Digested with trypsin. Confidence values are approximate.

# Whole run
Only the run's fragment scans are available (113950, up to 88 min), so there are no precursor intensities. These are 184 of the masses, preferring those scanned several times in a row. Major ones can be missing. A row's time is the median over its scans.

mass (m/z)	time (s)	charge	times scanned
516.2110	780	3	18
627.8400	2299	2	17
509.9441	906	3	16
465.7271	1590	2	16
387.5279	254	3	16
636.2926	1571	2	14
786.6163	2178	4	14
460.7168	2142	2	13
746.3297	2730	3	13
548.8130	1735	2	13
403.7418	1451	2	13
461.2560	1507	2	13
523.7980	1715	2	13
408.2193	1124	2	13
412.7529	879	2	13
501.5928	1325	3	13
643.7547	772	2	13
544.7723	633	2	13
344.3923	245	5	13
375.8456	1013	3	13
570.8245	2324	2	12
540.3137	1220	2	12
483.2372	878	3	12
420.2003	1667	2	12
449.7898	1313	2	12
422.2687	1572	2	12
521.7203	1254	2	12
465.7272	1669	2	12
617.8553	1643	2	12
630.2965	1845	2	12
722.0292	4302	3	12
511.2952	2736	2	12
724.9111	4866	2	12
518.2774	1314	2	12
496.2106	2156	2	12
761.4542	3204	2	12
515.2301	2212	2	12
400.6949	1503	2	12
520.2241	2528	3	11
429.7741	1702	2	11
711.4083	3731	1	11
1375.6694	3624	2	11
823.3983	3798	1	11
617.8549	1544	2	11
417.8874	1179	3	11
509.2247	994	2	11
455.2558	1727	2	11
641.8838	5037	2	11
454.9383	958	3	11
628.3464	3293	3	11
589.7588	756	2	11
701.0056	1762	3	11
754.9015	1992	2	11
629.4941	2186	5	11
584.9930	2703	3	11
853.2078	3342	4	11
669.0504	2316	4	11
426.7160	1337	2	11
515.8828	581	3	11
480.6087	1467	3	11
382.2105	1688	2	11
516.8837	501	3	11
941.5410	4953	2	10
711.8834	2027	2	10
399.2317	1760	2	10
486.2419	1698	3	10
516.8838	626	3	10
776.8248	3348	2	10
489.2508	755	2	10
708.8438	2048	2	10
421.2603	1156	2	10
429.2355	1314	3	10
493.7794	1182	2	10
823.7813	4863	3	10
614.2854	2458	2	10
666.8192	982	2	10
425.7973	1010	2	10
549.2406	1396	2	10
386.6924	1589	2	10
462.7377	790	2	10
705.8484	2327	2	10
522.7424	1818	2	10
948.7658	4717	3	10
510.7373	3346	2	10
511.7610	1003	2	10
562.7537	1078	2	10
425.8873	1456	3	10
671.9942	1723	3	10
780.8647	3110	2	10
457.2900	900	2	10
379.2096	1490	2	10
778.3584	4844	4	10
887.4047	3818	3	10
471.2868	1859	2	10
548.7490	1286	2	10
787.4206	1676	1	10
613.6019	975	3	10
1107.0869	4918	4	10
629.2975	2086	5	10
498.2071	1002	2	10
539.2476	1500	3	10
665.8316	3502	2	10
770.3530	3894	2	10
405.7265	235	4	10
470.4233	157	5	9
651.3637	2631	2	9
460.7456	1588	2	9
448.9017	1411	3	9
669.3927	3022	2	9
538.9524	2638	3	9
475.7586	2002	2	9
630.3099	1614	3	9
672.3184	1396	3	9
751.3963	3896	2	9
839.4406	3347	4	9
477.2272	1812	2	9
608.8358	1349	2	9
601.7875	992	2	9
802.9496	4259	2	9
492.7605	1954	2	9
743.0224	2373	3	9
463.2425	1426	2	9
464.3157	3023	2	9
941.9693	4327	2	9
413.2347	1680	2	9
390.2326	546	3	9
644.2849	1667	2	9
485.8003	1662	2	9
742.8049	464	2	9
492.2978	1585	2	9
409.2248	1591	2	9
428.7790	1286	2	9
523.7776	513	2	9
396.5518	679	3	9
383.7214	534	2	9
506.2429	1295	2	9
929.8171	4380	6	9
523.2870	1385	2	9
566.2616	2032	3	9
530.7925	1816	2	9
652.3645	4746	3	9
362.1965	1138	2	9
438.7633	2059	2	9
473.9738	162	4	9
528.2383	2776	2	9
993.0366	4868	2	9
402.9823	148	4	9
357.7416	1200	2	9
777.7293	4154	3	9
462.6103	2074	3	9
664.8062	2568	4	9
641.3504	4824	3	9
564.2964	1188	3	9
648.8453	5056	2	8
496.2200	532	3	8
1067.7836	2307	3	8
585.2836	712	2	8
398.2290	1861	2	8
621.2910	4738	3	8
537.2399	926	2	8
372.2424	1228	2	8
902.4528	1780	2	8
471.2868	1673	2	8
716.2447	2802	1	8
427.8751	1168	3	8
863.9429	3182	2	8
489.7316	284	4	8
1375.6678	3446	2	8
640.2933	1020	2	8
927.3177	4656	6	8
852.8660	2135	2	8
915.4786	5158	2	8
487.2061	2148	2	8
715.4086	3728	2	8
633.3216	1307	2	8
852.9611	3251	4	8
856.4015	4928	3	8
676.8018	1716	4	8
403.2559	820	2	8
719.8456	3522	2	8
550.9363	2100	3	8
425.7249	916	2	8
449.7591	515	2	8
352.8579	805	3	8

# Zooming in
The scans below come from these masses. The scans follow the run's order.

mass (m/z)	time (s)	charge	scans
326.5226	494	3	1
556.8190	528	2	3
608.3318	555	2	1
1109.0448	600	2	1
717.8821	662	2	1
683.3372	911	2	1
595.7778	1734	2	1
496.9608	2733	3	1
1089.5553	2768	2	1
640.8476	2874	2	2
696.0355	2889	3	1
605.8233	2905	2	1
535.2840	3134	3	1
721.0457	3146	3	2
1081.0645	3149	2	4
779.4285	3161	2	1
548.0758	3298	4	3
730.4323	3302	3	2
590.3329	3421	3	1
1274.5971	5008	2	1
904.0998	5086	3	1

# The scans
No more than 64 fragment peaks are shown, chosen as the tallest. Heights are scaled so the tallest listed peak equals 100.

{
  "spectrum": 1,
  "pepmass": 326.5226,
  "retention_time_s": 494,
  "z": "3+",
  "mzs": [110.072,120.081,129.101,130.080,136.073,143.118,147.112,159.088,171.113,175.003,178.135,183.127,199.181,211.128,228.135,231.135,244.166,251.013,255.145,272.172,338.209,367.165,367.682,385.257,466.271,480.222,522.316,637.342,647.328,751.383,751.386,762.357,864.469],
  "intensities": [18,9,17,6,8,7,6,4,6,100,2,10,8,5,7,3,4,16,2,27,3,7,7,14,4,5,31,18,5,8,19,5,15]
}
Interpretation: LLNDHIPR
Assignment confidence: secure
Other candidates: nothing close
Ions assigned: 110.072 is H immonium; 199.181 is a2; 255.145 is y2-NH3; 272.172 is y2; 367.682 is y6-NH3²⁺; 385.257 is y3; 480.222 is int(LNDH); 522.316 is y4; 637.342 is y5; 751.386 is y6; 864.469 is y7

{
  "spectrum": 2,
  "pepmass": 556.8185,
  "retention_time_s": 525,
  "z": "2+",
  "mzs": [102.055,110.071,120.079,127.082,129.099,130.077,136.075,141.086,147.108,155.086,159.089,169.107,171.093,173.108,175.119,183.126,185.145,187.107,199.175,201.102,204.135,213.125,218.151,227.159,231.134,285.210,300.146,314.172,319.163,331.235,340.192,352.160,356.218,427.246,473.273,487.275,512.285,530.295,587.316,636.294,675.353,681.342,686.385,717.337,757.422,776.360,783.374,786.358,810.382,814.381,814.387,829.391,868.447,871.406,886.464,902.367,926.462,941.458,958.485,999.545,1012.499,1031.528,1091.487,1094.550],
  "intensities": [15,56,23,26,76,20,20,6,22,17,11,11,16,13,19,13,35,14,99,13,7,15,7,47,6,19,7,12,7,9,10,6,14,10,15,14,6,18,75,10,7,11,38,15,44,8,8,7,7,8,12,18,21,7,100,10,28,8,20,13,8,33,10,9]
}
Interpretation: IIEAVGGPSAAK
Assignment confidence: secure
Other candidates: nothing close
Ions assigned: 102.055 is E immonium; 218.151 is y2; 314.172 is int(IEA); 356.218 is b3; 473.273 is y5; 512.285 is y6-H2O; 530.295 is y6; 587.316 is y7; 686.385 is y8; 757.422 is y9; 868.447 is y10-H2O; 886.464 is y10; 999.545 is y11

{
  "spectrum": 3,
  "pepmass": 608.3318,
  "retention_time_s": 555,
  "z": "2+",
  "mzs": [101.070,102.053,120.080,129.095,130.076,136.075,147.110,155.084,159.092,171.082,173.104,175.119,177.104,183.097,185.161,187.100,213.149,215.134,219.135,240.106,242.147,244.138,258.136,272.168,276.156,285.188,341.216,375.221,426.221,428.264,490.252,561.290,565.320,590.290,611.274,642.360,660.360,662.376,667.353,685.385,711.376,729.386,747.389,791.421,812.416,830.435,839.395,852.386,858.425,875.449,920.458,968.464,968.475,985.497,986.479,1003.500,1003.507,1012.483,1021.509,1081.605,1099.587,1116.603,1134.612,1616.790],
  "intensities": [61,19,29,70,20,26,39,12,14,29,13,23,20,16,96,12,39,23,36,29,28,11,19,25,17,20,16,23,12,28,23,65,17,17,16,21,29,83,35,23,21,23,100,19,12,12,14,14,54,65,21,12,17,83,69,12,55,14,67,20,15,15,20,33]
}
Interpretation: VLQQSVADVEK
Assignment confidence: secure
Other candidates: nothing close
Ions assigned: 101.070 is Q immonium; 147.110 is y1; 276.156 is y2; 341.216 is b3; 375.221 is y3; 490.252 is y4; 561.290 is y5; 660.360 is y6; 729.386 is y7-H2O; 747.389 is y7; 858.425 is y8-NH3; 875.449 is y8; 985.497 is y9-H2O; 986.479 is y9-NH3; 1003.507 is y9; 1116.603 is y10

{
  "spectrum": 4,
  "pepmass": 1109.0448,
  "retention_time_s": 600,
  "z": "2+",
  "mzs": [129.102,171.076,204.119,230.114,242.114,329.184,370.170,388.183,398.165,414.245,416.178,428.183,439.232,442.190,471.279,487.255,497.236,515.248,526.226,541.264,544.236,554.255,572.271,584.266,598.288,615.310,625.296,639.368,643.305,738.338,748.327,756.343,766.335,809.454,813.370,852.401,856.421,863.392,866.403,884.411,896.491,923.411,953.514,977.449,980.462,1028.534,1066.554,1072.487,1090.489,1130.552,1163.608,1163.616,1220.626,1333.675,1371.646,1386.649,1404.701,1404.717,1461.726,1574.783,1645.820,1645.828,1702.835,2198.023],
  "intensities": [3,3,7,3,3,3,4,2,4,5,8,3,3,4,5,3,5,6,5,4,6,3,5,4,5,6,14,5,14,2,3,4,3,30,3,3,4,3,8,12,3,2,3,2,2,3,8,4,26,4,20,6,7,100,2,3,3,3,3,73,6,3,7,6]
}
Interpretation: GETGAVGAP[+15.9949]GAP[+15.9949]GPP[+15.9949]GSP[+15.9949]GPAGPIGK
Assignment confidence: favoured
Other candidates: nothing close
Ions assigned: 129.102 is y1-H2O; 171.076 is int(P[+15.9949]G); 230.114 is int(TGA); 242.114 is int(GAP[+15.9949]); 329.184 is int(TGAV); 388.183 is a5; 398.165 is b5-H2O; 416.178 is b5; 487.255 is a6; 497.236 is b6-H2O; 515.248 is b6; 554.255 is b7-H2O; 572.271 is b7; 615.310 is a8; 625.296 is b8-H2O; 643.305 is b8; 738.338 is b9-H2O; 756.343 is b9; 809.454 is y9; 813.370 is b10; 856.421 is a11; 866.403 is b11-H2O; 884.411 is b11; 896.491 is y10; 953.514 is y11; 1066.554 is y12; 1163.608 is y13; 1220.626 is y14; 1333.675 is y15; 1404.717 is y16; 1461.726 is y17; 1574.783 is y18; 1645.820 is y19; 1702.835 is y20

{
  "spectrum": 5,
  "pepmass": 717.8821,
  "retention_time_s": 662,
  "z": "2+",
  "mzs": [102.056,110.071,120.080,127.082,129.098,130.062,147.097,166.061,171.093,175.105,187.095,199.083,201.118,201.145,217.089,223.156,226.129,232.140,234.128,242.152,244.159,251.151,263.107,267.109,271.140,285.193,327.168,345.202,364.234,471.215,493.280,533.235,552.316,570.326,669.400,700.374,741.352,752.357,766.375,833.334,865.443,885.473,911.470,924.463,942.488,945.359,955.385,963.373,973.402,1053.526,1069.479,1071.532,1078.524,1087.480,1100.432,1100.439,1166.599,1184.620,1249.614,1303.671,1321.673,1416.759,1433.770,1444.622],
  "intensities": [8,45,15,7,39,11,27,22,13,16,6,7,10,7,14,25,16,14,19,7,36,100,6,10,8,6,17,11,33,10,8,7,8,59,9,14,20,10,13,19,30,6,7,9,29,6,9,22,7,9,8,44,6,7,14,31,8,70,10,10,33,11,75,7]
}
Interpretation: LHLEGSEVPQTPK
Assignment confidence: secure
Other candidates: nothing close
Ions assigned: 102.056 is E immonium; 110.071 is H immonium; 223.156 is a2; 251.151 is b2; 327.168 is int(PQT); 364.234 is b3; 493.280 is b4; 552.316 is y5-H2O; 570.326 is y5; 669.400 is y6; 766.375 is b7; 865.443 is b8; 885.473 is y8; 942.488 is y9; 1053.526 is y10-H2O; 1071.532 is y10; 1166.599 is y11-H2O; 1184.620 is y11; 1303.671 is y12-H2O; 1321.673 is y12

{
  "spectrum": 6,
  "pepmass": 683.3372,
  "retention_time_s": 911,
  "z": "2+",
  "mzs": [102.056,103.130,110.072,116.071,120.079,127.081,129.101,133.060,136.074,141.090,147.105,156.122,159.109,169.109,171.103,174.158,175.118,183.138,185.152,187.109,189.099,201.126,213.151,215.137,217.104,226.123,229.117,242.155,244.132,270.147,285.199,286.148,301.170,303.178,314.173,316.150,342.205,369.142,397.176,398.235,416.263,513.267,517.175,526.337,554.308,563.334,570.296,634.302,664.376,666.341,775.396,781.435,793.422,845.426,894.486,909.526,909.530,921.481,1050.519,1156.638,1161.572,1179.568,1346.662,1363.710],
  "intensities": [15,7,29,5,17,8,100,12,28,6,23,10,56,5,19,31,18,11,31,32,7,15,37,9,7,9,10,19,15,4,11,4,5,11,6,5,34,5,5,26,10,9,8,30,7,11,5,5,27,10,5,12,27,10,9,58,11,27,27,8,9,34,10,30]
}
Interpretation: SVEEQETFIQR
Assignment confidence: secure
Other candidates: nothing close
Ions assigned: 102.056 is E immonium; 120.079 is F immonium; 175.118 is y1; 187.109 is b2; 286.148 is y2-NH3; 303.178 is y2; 316.150 is b3; 416.263 is y3; 563.334 is y4; 664.376 is y5; 793.422 is y6; 921.481 is y7; 1050.519 is y8; 1161.572 is y9-H2O; 1179.568 is y9

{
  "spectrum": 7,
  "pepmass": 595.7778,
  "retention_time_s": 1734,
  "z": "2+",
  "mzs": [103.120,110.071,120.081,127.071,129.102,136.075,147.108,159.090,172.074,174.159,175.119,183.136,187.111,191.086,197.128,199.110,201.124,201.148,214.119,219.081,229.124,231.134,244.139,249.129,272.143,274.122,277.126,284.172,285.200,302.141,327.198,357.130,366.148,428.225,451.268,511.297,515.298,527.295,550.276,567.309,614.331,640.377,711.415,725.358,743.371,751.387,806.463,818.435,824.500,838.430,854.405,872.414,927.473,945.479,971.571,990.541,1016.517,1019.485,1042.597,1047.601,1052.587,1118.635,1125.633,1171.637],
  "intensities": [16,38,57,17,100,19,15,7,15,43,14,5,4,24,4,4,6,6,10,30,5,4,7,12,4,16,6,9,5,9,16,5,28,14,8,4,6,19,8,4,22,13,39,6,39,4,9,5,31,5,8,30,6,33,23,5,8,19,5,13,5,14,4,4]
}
Interpretation: GNFEEYYIR
Assignment confidence: secure
Other candidates: nothing close
Ions assigned: 120.081 is F immonium; 136.075 is Y immonium; 172.074 is b2; 175.119 is y1; 451.268 is y3; 614.331 is y4; 725.358 is y5-H2O; 743.371 is y5; 854.405 is y6-H2O; 872.414 is y6; 1019.485 is y7
Likely also present: M[+15.9949]AFLAIVGSHK, 2+, precursor 595.32. Ions: 219.081 is b2; 284.172 is y2; 366.148 is b3; 428.225 is y4; 527.295 is y5; 640.377 is y6; 711.415 is y7; 824.500 is y8; 971.571 is y9

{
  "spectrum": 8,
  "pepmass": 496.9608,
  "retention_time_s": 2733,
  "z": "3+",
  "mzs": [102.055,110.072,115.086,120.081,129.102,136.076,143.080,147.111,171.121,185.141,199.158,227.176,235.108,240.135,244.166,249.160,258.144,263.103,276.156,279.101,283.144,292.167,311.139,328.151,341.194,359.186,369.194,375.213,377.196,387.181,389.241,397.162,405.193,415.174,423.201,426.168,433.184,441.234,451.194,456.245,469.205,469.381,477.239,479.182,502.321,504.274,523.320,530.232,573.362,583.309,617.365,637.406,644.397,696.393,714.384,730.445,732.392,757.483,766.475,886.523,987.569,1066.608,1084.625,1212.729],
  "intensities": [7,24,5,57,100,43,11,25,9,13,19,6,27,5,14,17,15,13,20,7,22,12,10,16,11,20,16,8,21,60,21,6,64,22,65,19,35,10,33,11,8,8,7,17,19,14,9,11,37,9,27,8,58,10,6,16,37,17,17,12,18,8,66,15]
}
Interpretation: IYKPTEIAALLEK
Assignment confidence: secure
Other candidates: nothing close
Ions assigned: 102.055 is E immonium; 129.102 is y1-H2O; 136.076 is Y immonium; 147.111 is y1; 249.160 is a2; 258.144 is y2-H2O; 276.156 is y2; 328.151 is int(PTE); 389.241 is y3; 441.234 is int(PTEI); 456.245 is int(KPTE); 502.321 is y4; 573.362 is y5; 583.309 is int(PTEIAA); 644.397 is y6; 714.384 is b6-H2O; 732.392 is b6; 757.483 is y7; 886.523 is y8; 1066.608 is y10-H2O; 1084.625 is y10; 1212.729 is y11

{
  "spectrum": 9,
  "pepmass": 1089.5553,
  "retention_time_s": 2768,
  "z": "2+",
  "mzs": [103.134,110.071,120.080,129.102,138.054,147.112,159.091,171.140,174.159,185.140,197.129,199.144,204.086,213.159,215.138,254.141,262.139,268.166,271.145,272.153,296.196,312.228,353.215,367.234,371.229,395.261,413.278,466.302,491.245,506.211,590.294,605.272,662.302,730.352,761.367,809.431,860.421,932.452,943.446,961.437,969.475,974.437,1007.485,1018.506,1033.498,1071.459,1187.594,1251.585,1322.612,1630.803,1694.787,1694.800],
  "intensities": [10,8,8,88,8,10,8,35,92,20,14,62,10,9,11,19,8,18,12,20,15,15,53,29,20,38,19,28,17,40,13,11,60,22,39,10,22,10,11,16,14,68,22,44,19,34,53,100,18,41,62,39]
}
Interpretation: VVITAPSSTAPM[+15.9949]FVVGVN[+0.9840]EDK
Assignment confidence: favoured
Other candidates: VVITAPSSTAP[+15.9949]MFVVGVN[+0.9840]EDK - outside chance
Positional isomers that this scan does not fully resolve.
Ions assigned (first sequence): 120.080 is F immonium; 129.102 is y1-H2O; 147.112 is y1; 199.144 is b2; 262.139 is y2; 312.228 is b3; 395.261 is b4-H2O; 413.278 is b4; 466.302 is b5-H2O; 506.211 is y4; 605.272 is y5; 662.302 is y6; 761.367 is y7; 860.421 is y8; 1007.485 is y9; 1187.594 is y11-CH4SO; 1251.585 is y11; 1322.612 is y12; 1694.800 is y16

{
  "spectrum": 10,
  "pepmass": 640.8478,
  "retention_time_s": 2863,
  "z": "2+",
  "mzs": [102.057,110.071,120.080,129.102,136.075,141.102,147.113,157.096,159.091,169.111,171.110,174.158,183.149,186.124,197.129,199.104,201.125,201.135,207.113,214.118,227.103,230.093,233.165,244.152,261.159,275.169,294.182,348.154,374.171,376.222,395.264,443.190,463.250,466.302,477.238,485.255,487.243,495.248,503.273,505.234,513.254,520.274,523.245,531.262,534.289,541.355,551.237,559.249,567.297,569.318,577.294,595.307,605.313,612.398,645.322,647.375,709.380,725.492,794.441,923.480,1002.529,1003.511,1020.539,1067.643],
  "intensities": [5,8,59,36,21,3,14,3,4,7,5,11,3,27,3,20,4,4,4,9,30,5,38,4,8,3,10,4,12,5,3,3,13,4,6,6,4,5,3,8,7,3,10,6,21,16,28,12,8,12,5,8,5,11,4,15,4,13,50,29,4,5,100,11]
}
Interpretation: FLPEFLASTQK
Assignment confidence: secure
Other candidates: nothing close
Ions assigned: 102.057 is E immonium; 120.080 is F immonium; 129.102 is y1-H2O; 147.113 is y1; 227.103 is int(PE); 233.165 is a2; 261.159 is b2; 275.169 is y2; 374.171 is int(PEF); 376.222 is y3; 463.250 is y4; 534.289 is y5; 645.322 is int(PEFLAS); 647.375 is y6; 794.441 is y7; 923.480 is y8; 1002.529 is y9-H2O; 1003.511 is y9-NH3; 1020.539 is y9

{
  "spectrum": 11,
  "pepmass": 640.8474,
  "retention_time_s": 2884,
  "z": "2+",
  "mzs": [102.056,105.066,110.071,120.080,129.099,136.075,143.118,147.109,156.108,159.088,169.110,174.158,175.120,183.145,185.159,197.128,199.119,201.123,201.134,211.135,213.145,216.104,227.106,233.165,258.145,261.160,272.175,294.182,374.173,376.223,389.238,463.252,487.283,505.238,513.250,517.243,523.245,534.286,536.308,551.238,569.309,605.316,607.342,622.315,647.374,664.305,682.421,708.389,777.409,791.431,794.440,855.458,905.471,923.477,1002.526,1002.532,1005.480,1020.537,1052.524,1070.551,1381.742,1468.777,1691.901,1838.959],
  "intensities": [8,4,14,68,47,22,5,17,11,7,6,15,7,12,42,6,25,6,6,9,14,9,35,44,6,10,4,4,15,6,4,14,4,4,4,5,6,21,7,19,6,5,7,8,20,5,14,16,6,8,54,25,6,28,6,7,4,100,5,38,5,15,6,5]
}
Same precursor as scan 10 and at about the same time. The peaks in common include that scan's b2, y3, y4, y5, y6, y7, y8 and y9.
Interpretation: FLPEFLASTQK
Assignment confidence: secure
Other candidates: nothing close
Ions assigned: 102.056 is E immonium; 120.080 is F immonium; 233.165 is a2; 258.145 is y2-NH3; 261.160 is b2; 374.173 is int(PEF); 376.223 is y3; 463.252 is y4; 534.286 is y5; 647.374 is y6; 777.409 is y7-NH3; 794.440 is y7; 905.471 is b8; 923.477 is y8; 1002.526 is y9-H2O; 1020.537 is y9

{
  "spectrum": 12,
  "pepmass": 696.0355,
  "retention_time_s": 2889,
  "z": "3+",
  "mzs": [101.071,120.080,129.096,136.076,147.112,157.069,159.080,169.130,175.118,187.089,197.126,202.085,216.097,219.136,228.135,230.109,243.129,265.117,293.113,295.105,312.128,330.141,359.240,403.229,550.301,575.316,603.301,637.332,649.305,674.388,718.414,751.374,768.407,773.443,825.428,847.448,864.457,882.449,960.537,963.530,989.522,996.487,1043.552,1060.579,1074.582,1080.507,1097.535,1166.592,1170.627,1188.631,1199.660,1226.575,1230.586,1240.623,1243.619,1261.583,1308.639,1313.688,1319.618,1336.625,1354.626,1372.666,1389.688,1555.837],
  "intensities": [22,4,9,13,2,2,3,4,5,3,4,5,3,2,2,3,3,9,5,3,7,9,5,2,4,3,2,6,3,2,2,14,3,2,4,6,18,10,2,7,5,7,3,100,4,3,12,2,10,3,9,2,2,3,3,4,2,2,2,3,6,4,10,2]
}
Interpretation: DATQIEINPLSEVVGQDKK isolated at M+2
Assignment confidence: probable
Other candidates: nothing close
Ions assigned: 101.071 is Q immonium; 147.112 is y1; 575.316 is y5; 674.388 is y6; 773.443 is y7; 989.522 is y9; 1199.660 is y11; 1313.688 is y12; 1555.837 is y14

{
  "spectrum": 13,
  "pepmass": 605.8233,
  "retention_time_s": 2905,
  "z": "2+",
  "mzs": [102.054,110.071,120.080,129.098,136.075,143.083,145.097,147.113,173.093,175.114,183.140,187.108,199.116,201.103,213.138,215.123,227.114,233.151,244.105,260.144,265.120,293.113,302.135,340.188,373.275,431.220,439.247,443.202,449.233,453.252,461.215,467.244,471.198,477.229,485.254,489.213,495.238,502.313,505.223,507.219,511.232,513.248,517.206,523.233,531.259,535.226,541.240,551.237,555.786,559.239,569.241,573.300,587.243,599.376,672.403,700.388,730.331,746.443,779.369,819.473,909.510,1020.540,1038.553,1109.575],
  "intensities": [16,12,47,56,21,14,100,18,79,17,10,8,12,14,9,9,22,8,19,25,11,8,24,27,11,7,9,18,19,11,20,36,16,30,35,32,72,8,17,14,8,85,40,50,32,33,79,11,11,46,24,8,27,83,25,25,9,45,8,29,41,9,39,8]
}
Interpretation: none found

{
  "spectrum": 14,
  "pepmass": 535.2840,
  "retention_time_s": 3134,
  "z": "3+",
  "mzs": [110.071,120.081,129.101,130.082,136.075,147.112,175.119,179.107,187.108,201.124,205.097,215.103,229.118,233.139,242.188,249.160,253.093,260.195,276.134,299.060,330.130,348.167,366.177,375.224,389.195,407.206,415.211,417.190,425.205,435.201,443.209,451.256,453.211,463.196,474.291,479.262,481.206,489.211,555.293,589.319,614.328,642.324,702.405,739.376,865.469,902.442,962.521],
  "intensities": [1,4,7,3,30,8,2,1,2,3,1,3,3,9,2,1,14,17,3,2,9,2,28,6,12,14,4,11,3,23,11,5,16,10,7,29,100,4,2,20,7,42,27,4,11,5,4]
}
Interpretation: DHLIYPYLDVDLK
Assignment confidence: secure
Other candidates: nothing close
Ions assigned: 110.071 is H immonium; 129.101 is y1-H2O; 136.075 is Y immonium; 147.112 is y1; 187.108 is int(DV-CO); 201.124 is int(LD-CO); 215.103 is int(DV); 229.118 is int(LD); 242.188 is y2-H2O; 253.093 is b2; 260.195 is y2; 330.130 is int(DVD); 348.167 is b3-H2O; 366.177 is b3; 375.224 is y3; 451.256 is y11³⁺; 474.291 is y4; 479.262 is b4; 589.319 is y5; 614.328 is a5; 642.324 is b5; 702.405 is y6; 739.376 is b6; 865.469 is y7; 902.442 is b7; 962.521 is y8

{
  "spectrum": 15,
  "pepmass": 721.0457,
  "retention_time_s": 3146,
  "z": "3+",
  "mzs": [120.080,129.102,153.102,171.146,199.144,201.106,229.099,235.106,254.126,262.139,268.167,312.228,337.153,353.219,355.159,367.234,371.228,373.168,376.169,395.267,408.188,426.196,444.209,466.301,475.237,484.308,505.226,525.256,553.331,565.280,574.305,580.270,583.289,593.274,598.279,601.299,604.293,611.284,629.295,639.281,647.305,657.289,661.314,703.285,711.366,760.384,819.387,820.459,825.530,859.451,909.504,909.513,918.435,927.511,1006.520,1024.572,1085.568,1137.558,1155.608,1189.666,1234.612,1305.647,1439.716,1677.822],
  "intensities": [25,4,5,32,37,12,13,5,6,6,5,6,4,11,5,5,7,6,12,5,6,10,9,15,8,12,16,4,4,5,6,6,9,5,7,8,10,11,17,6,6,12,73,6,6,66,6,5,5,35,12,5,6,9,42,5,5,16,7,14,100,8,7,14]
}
Interpretation: VVITAPSSTAPMFVVGVNEDK
Assignment confidence: secure
Other candidates: nothing close
Ions assigned: 120.080 is F immonium; 129.102 is y1-H2O; 199.144 is b2; 201.106 is int(PM-CO); 229.099 is int(PM); 262.139 is y2; 312.228 is b3; 373.168 is y3-H2O; 376.169 is int(PMF); 395.267 is b4-H2O; 444.209 is int(PSSTA); 466.301 is b5-H2O; 475.237 is int(PMFV); 484.308 is b5; 505.226 is y4; 574.305 is int(PMFVV); 604.293 is y5; 661.314 is y6; 760.384 is y7; 859.451 is y8; 909.504 is b10-H2O; 927.511 is b10; 1006.520 is y9; 1024.572 is b11; 1137.558 is y10; 1155.608 is b12; 1234.612 is y11; 1305.647 is y12; 1677.822 is y16

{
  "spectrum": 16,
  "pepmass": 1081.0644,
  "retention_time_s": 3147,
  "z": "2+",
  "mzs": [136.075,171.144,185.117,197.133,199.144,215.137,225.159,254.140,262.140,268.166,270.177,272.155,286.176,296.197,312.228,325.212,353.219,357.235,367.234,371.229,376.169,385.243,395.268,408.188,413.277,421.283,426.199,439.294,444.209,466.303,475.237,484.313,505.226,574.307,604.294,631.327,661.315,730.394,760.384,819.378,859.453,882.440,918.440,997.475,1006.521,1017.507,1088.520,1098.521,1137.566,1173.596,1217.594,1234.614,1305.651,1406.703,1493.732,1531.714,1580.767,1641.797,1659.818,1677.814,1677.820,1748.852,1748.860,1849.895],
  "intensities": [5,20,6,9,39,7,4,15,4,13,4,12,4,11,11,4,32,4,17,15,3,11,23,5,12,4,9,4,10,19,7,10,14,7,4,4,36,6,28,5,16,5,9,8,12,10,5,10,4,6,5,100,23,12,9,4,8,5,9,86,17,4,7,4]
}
The same neutral mass as scan 15, in a different charge state and at about the same time. The peaks in common include that scan's y6, y7, y8, y9, y10, y11, y12 and y16.
Interpretation: VVITAPSSTAPMFVVGVNEDK
Assignment confidence: secure
Other candidates: nothing close
Ions assigned: 199.144 is b2; 215.137 is int(IT); 262.140 is y2; 268.166 is int(ITA-H2O); 286.176 is int(ITA); 312.228 is b3; 376.169 is int(PMF); 385.243 is int(VITA); 395.268 is b4-H2O; 413.277 is b4; 444.209 is int(PSSTA); 466.303 is b5-H2O; 475.237 is int(PMFV); 484.313 is b5; 505.226 is y4; 574.307 is int(PMFVV); 604.294 is y5; 631.327 is int(PMFVVG); 661.315 is y6; 760.384 is y7; 859.453 is y8; 1006.521 is y9; 1137.566 is y10; 1217.594 is y11-NH3; 1234.614 is y11; 1305.651 is y12; 1406.703 is y13; 1493.732 is y14; 1580.767 is y15; 1659.818 is y16-H2O; 1677.814 is y16; 1748.852 is y17; 1849.895 is y18

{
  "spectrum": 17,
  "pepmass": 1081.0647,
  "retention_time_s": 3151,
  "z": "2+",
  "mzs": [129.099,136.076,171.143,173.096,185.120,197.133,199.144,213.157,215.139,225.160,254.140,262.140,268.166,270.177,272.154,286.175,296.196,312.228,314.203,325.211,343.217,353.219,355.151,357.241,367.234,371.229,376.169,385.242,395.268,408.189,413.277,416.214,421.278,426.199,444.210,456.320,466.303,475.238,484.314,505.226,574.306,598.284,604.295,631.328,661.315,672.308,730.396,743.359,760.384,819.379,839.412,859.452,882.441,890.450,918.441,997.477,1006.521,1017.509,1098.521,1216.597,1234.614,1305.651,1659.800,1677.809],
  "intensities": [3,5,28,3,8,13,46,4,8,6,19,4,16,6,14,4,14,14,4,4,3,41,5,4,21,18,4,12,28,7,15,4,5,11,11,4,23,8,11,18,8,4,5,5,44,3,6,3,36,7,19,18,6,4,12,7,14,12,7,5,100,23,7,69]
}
Same neutral mass as scan 15, at another charge and at about the same time. Recurring here: scan 15's y5, y6, y7, y8, y9, y11, y12 and y16.
Interpretation: VVITAPSSTAPMFVVGVNEDK
Assignment confidence: secure
Other candidates: nothing close
Ions assigned: 199.144 is b2; 215.139 is int(IT); 262.140 is y2; 268.166 is int(ITA-H2O); 286.175 is int(ITA); 312.228 is b3; 376.169 is int(PMF); 385.242 is int(VITA); 395.268 is b4-H2O; 413.277 is b4; 444.210 is int(PSSTA); 456.320 is a5; 466.303 is b5-H2O; 475.238 is int(PMFV); 484.314 is b5; 505.226 is y4; 574.306 is int(PMFVV); 604.295 is y5; 631.328 is int(PMFVVG); 661.315 is y6; 743.359 is y7-NH3; 760.384 is y7; 839.412 is y16²⁺; 859.452 is y8; 1006.521 is y9; 1216.597 is y11-H2O; 1234.614 is y11; 1305.651 is y12; 1659.800 is y16-H2O; 1677.809 is y16

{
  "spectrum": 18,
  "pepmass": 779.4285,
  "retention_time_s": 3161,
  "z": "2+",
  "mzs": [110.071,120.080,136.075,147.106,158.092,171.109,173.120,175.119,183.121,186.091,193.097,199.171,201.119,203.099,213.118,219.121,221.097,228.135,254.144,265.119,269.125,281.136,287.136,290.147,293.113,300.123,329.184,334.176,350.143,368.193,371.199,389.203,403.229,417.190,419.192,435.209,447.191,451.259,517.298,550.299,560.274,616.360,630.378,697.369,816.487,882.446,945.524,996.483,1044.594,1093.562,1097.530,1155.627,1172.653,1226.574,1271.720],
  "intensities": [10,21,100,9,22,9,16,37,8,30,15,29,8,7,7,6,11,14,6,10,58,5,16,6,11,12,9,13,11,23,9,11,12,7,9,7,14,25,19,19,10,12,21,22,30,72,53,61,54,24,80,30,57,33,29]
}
Interpretation: NATVQVESVIEQLK
Assignment confidence: secure
Other candidates: nothing close
Ions assigned: 158.092 is a2; 269.125 is b3-H2O; 287.136 is b3; 329.184 is int(TVQ); 368.193 is b4-H2O; 517.298 is y4; 630.378 is y5; 816.487 is y7; 945.524 is y8; 1044.594 is y9; 1155.627 is y10-NH3; 1172.653 is y10; 1271.720 is y11

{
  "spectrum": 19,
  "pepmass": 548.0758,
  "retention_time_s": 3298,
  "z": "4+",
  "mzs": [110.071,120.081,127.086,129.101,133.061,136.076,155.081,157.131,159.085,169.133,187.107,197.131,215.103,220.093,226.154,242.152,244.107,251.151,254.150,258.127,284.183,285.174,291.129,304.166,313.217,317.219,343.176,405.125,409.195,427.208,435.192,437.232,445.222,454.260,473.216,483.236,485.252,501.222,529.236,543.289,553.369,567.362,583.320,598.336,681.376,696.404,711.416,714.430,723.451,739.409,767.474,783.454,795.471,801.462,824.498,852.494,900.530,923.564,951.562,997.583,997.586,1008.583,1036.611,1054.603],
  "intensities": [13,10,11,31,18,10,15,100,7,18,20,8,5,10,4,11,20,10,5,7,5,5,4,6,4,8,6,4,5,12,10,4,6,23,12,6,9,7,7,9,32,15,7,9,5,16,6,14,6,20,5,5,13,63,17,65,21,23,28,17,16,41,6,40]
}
Interpretation: ALGVETRPVLVGPVSFLHLGK
Assignment confidence: probable
Other candidates: nothing close
Ions assigned: 110.071 is H immonium; 120.081 is F immonium; 129.101 is y1-H2O; 187.107 is y2-NH3; 242.152 is b3; 254.150 is int(VGP); 284.183 is y5²⁺; 317.219 is y3; 485.252 is int(SFLH); 567.362 is y5; 681.376 is int(PVSFLH); 714.430 is y6; 783.454 is y7-H2O; 801.462 is y7; 900.530 is y8; 997.583 is y9; 1036.611 is b10; 1054.603 is y10

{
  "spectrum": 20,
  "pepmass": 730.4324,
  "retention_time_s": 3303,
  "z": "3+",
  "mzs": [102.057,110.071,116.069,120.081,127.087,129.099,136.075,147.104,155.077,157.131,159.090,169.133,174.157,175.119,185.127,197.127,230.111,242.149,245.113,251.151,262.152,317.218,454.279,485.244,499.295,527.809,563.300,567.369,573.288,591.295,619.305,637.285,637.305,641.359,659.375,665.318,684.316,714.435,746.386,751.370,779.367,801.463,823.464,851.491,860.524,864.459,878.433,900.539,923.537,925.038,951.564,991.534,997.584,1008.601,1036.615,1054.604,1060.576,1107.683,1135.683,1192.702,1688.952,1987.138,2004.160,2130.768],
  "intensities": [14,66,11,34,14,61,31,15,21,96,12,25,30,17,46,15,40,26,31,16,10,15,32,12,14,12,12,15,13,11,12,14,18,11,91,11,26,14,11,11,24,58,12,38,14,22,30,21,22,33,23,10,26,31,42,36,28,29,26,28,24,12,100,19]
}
The same neutral mass as scan 19, in a different charge state and at about the same time. The peaks in common include scan 19's b10, y3, y5, y6, y7, y8, y9 and y10.
Interpretation: ALGVETRPVLVGPVSFLHLGK
Assignment confidence: secure
Other candidates: nothing close
Ions assigned: 110.071 is H immonium; 120.081 is F immonium; 157.131 is a2; 169.133 is int(PV-CO); 185.127 is b2; 197.127 is int(PV); 242.149 is b3; 251.151 is int(LH); 317.218 is y3; 454.279 is y4; 499.295 is y9²⁺; 527.809 is y10²⁺; 567.369 is y5; 714.435 is y6; 801.463 is y7; 860.524 is y16²⁺; 900.539 is y8; 923.537 is b9; 925.038 is y17²⁺; 997.584 is y9; 1036.615 is b10; 1054.604 is y10; 1107.683 is a11; 1135.683 is b11; 1192.702 is b12; 1987.138 is y19-H2O

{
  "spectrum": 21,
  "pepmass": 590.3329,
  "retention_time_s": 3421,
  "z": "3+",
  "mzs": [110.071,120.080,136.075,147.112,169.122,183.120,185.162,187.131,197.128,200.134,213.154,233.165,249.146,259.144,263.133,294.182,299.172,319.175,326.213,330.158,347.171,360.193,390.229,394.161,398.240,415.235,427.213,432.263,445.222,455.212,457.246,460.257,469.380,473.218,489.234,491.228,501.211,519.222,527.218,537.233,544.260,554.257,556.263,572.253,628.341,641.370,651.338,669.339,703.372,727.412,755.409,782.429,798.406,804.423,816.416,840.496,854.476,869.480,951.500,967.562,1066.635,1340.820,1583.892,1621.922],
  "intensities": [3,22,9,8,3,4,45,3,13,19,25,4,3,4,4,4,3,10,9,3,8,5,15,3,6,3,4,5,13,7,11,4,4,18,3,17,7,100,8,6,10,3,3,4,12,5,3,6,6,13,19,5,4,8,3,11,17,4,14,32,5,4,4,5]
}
Interpretation: FPEVETILLVTHAATK
Assignment confidence: probable
Other candidates: nothing close
Ions assigned: 110.071 is H immonium; 120.080 is F immonium; 147.112 is y1; 628.341 is y6; 727.412 is y7; 798.406 is b7-H2O; 816.416 is b7; 840.496 is y8; 1621.922 is y15

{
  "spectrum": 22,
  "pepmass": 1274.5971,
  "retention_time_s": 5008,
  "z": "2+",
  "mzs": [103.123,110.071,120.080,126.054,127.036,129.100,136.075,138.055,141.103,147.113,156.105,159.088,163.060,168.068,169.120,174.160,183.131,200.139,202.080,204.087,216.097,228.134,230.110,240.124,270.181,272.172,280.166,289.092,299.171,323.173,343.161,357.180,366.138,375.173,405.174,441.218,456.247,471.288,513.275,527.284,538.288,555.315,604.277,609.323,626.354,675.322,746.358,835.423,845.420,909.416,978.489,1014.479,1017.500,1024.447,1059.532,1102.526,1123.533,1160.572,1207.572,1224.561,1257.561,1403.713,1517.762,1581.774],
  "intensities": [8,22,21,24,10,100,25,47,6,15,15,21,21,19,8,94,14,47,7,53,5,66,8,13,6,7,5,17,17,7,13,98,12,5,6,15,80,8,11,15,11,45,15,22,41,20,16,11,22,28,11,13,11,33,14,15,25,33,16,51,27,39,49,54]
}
Interpretation: unidentified

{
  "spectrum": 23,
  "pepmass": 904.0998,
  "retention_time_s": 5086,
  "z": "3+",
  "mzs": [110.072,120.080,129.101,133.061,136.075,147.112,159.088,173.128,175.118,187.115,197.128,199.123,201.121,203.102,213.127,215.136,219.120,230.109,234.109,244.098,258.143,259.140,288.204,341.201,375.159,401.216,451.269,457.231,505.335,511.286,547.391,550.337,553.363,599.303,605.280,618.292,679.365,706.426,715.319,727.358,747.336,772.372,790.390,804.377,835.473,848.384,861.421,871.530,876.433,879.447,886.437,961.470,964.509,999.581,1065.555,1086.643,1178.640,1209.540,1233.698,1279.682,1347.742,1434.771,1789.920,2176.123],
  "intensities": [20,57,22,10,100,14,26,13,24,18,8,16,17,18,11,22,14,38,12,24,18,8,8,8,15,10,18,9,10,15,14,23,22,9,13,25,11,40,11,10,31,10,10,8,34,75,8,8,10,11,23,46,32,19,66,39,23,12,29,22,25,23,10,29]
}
Interpretation: TQFSWQYYYYTLTEEGVVYLR isolated at M+1
Assignment confidence: probable
Other candidates: nothing close
Ions assigned: 120.080 is F immonium; 136.075 is Y immonium; 175.118 is y1; 230.109 is b2; 288.204 is y2; 451.269 is y3; 550.337 is y4; 706.426 is y6; 835.473 is y7; 876.433 is y14-NH3²⁺; 964.509 is y8; 1065.555 is y9; 1178.640 is y10; 1279.682 is y11

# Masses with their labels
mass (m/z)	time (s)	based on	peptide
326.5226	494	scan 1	LLNDHIPR
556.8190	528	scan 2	IIEAVGGPSAAK
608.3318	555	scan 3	VLQQSVADVEK
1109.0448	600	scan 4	GETGAVGAP[+15.9949]GAP[+15.9949]GPP[+15.9949]GSP[+15.9949]GPAGPIGK (uncertain)
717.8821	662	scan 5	LHLEGSEVPQTPK
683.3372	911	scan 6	SVEEQETFIQR
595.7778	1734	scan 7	GNFEEYYIR
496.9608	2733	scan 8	IYKPTEIAALLEK
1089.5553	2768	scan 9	VVITAPSSTAPM[+15.9949]FVVGVN[+0.9840]EDK (site uncertain)
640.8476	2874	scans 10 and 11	FLPEFLASTQK
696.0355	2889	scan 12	DATQIEINPLSEVVGQDKK isolated at M+2
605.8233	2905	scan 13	unknown
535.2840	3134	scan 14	DHLIYPYLDVDLK
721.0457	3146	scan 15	VVITAPSSTAPMFVVGVNEDK
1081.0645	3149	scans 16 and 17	VVITAPSSTAPMFVVGVNEDK
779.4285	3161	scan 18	NATVQVESVIEQLK
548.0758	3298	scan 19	ALGVETRPVLVGPVSFLHLGK
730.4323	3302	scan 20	ALGVETRPVLVGPVSFLHLGK
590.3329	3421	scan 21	FPEVETILLVTHAATK
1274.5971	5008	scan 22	unknown
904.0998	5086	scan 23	TQFSWQYYYYTLTEEGVVYLR isolated at M+1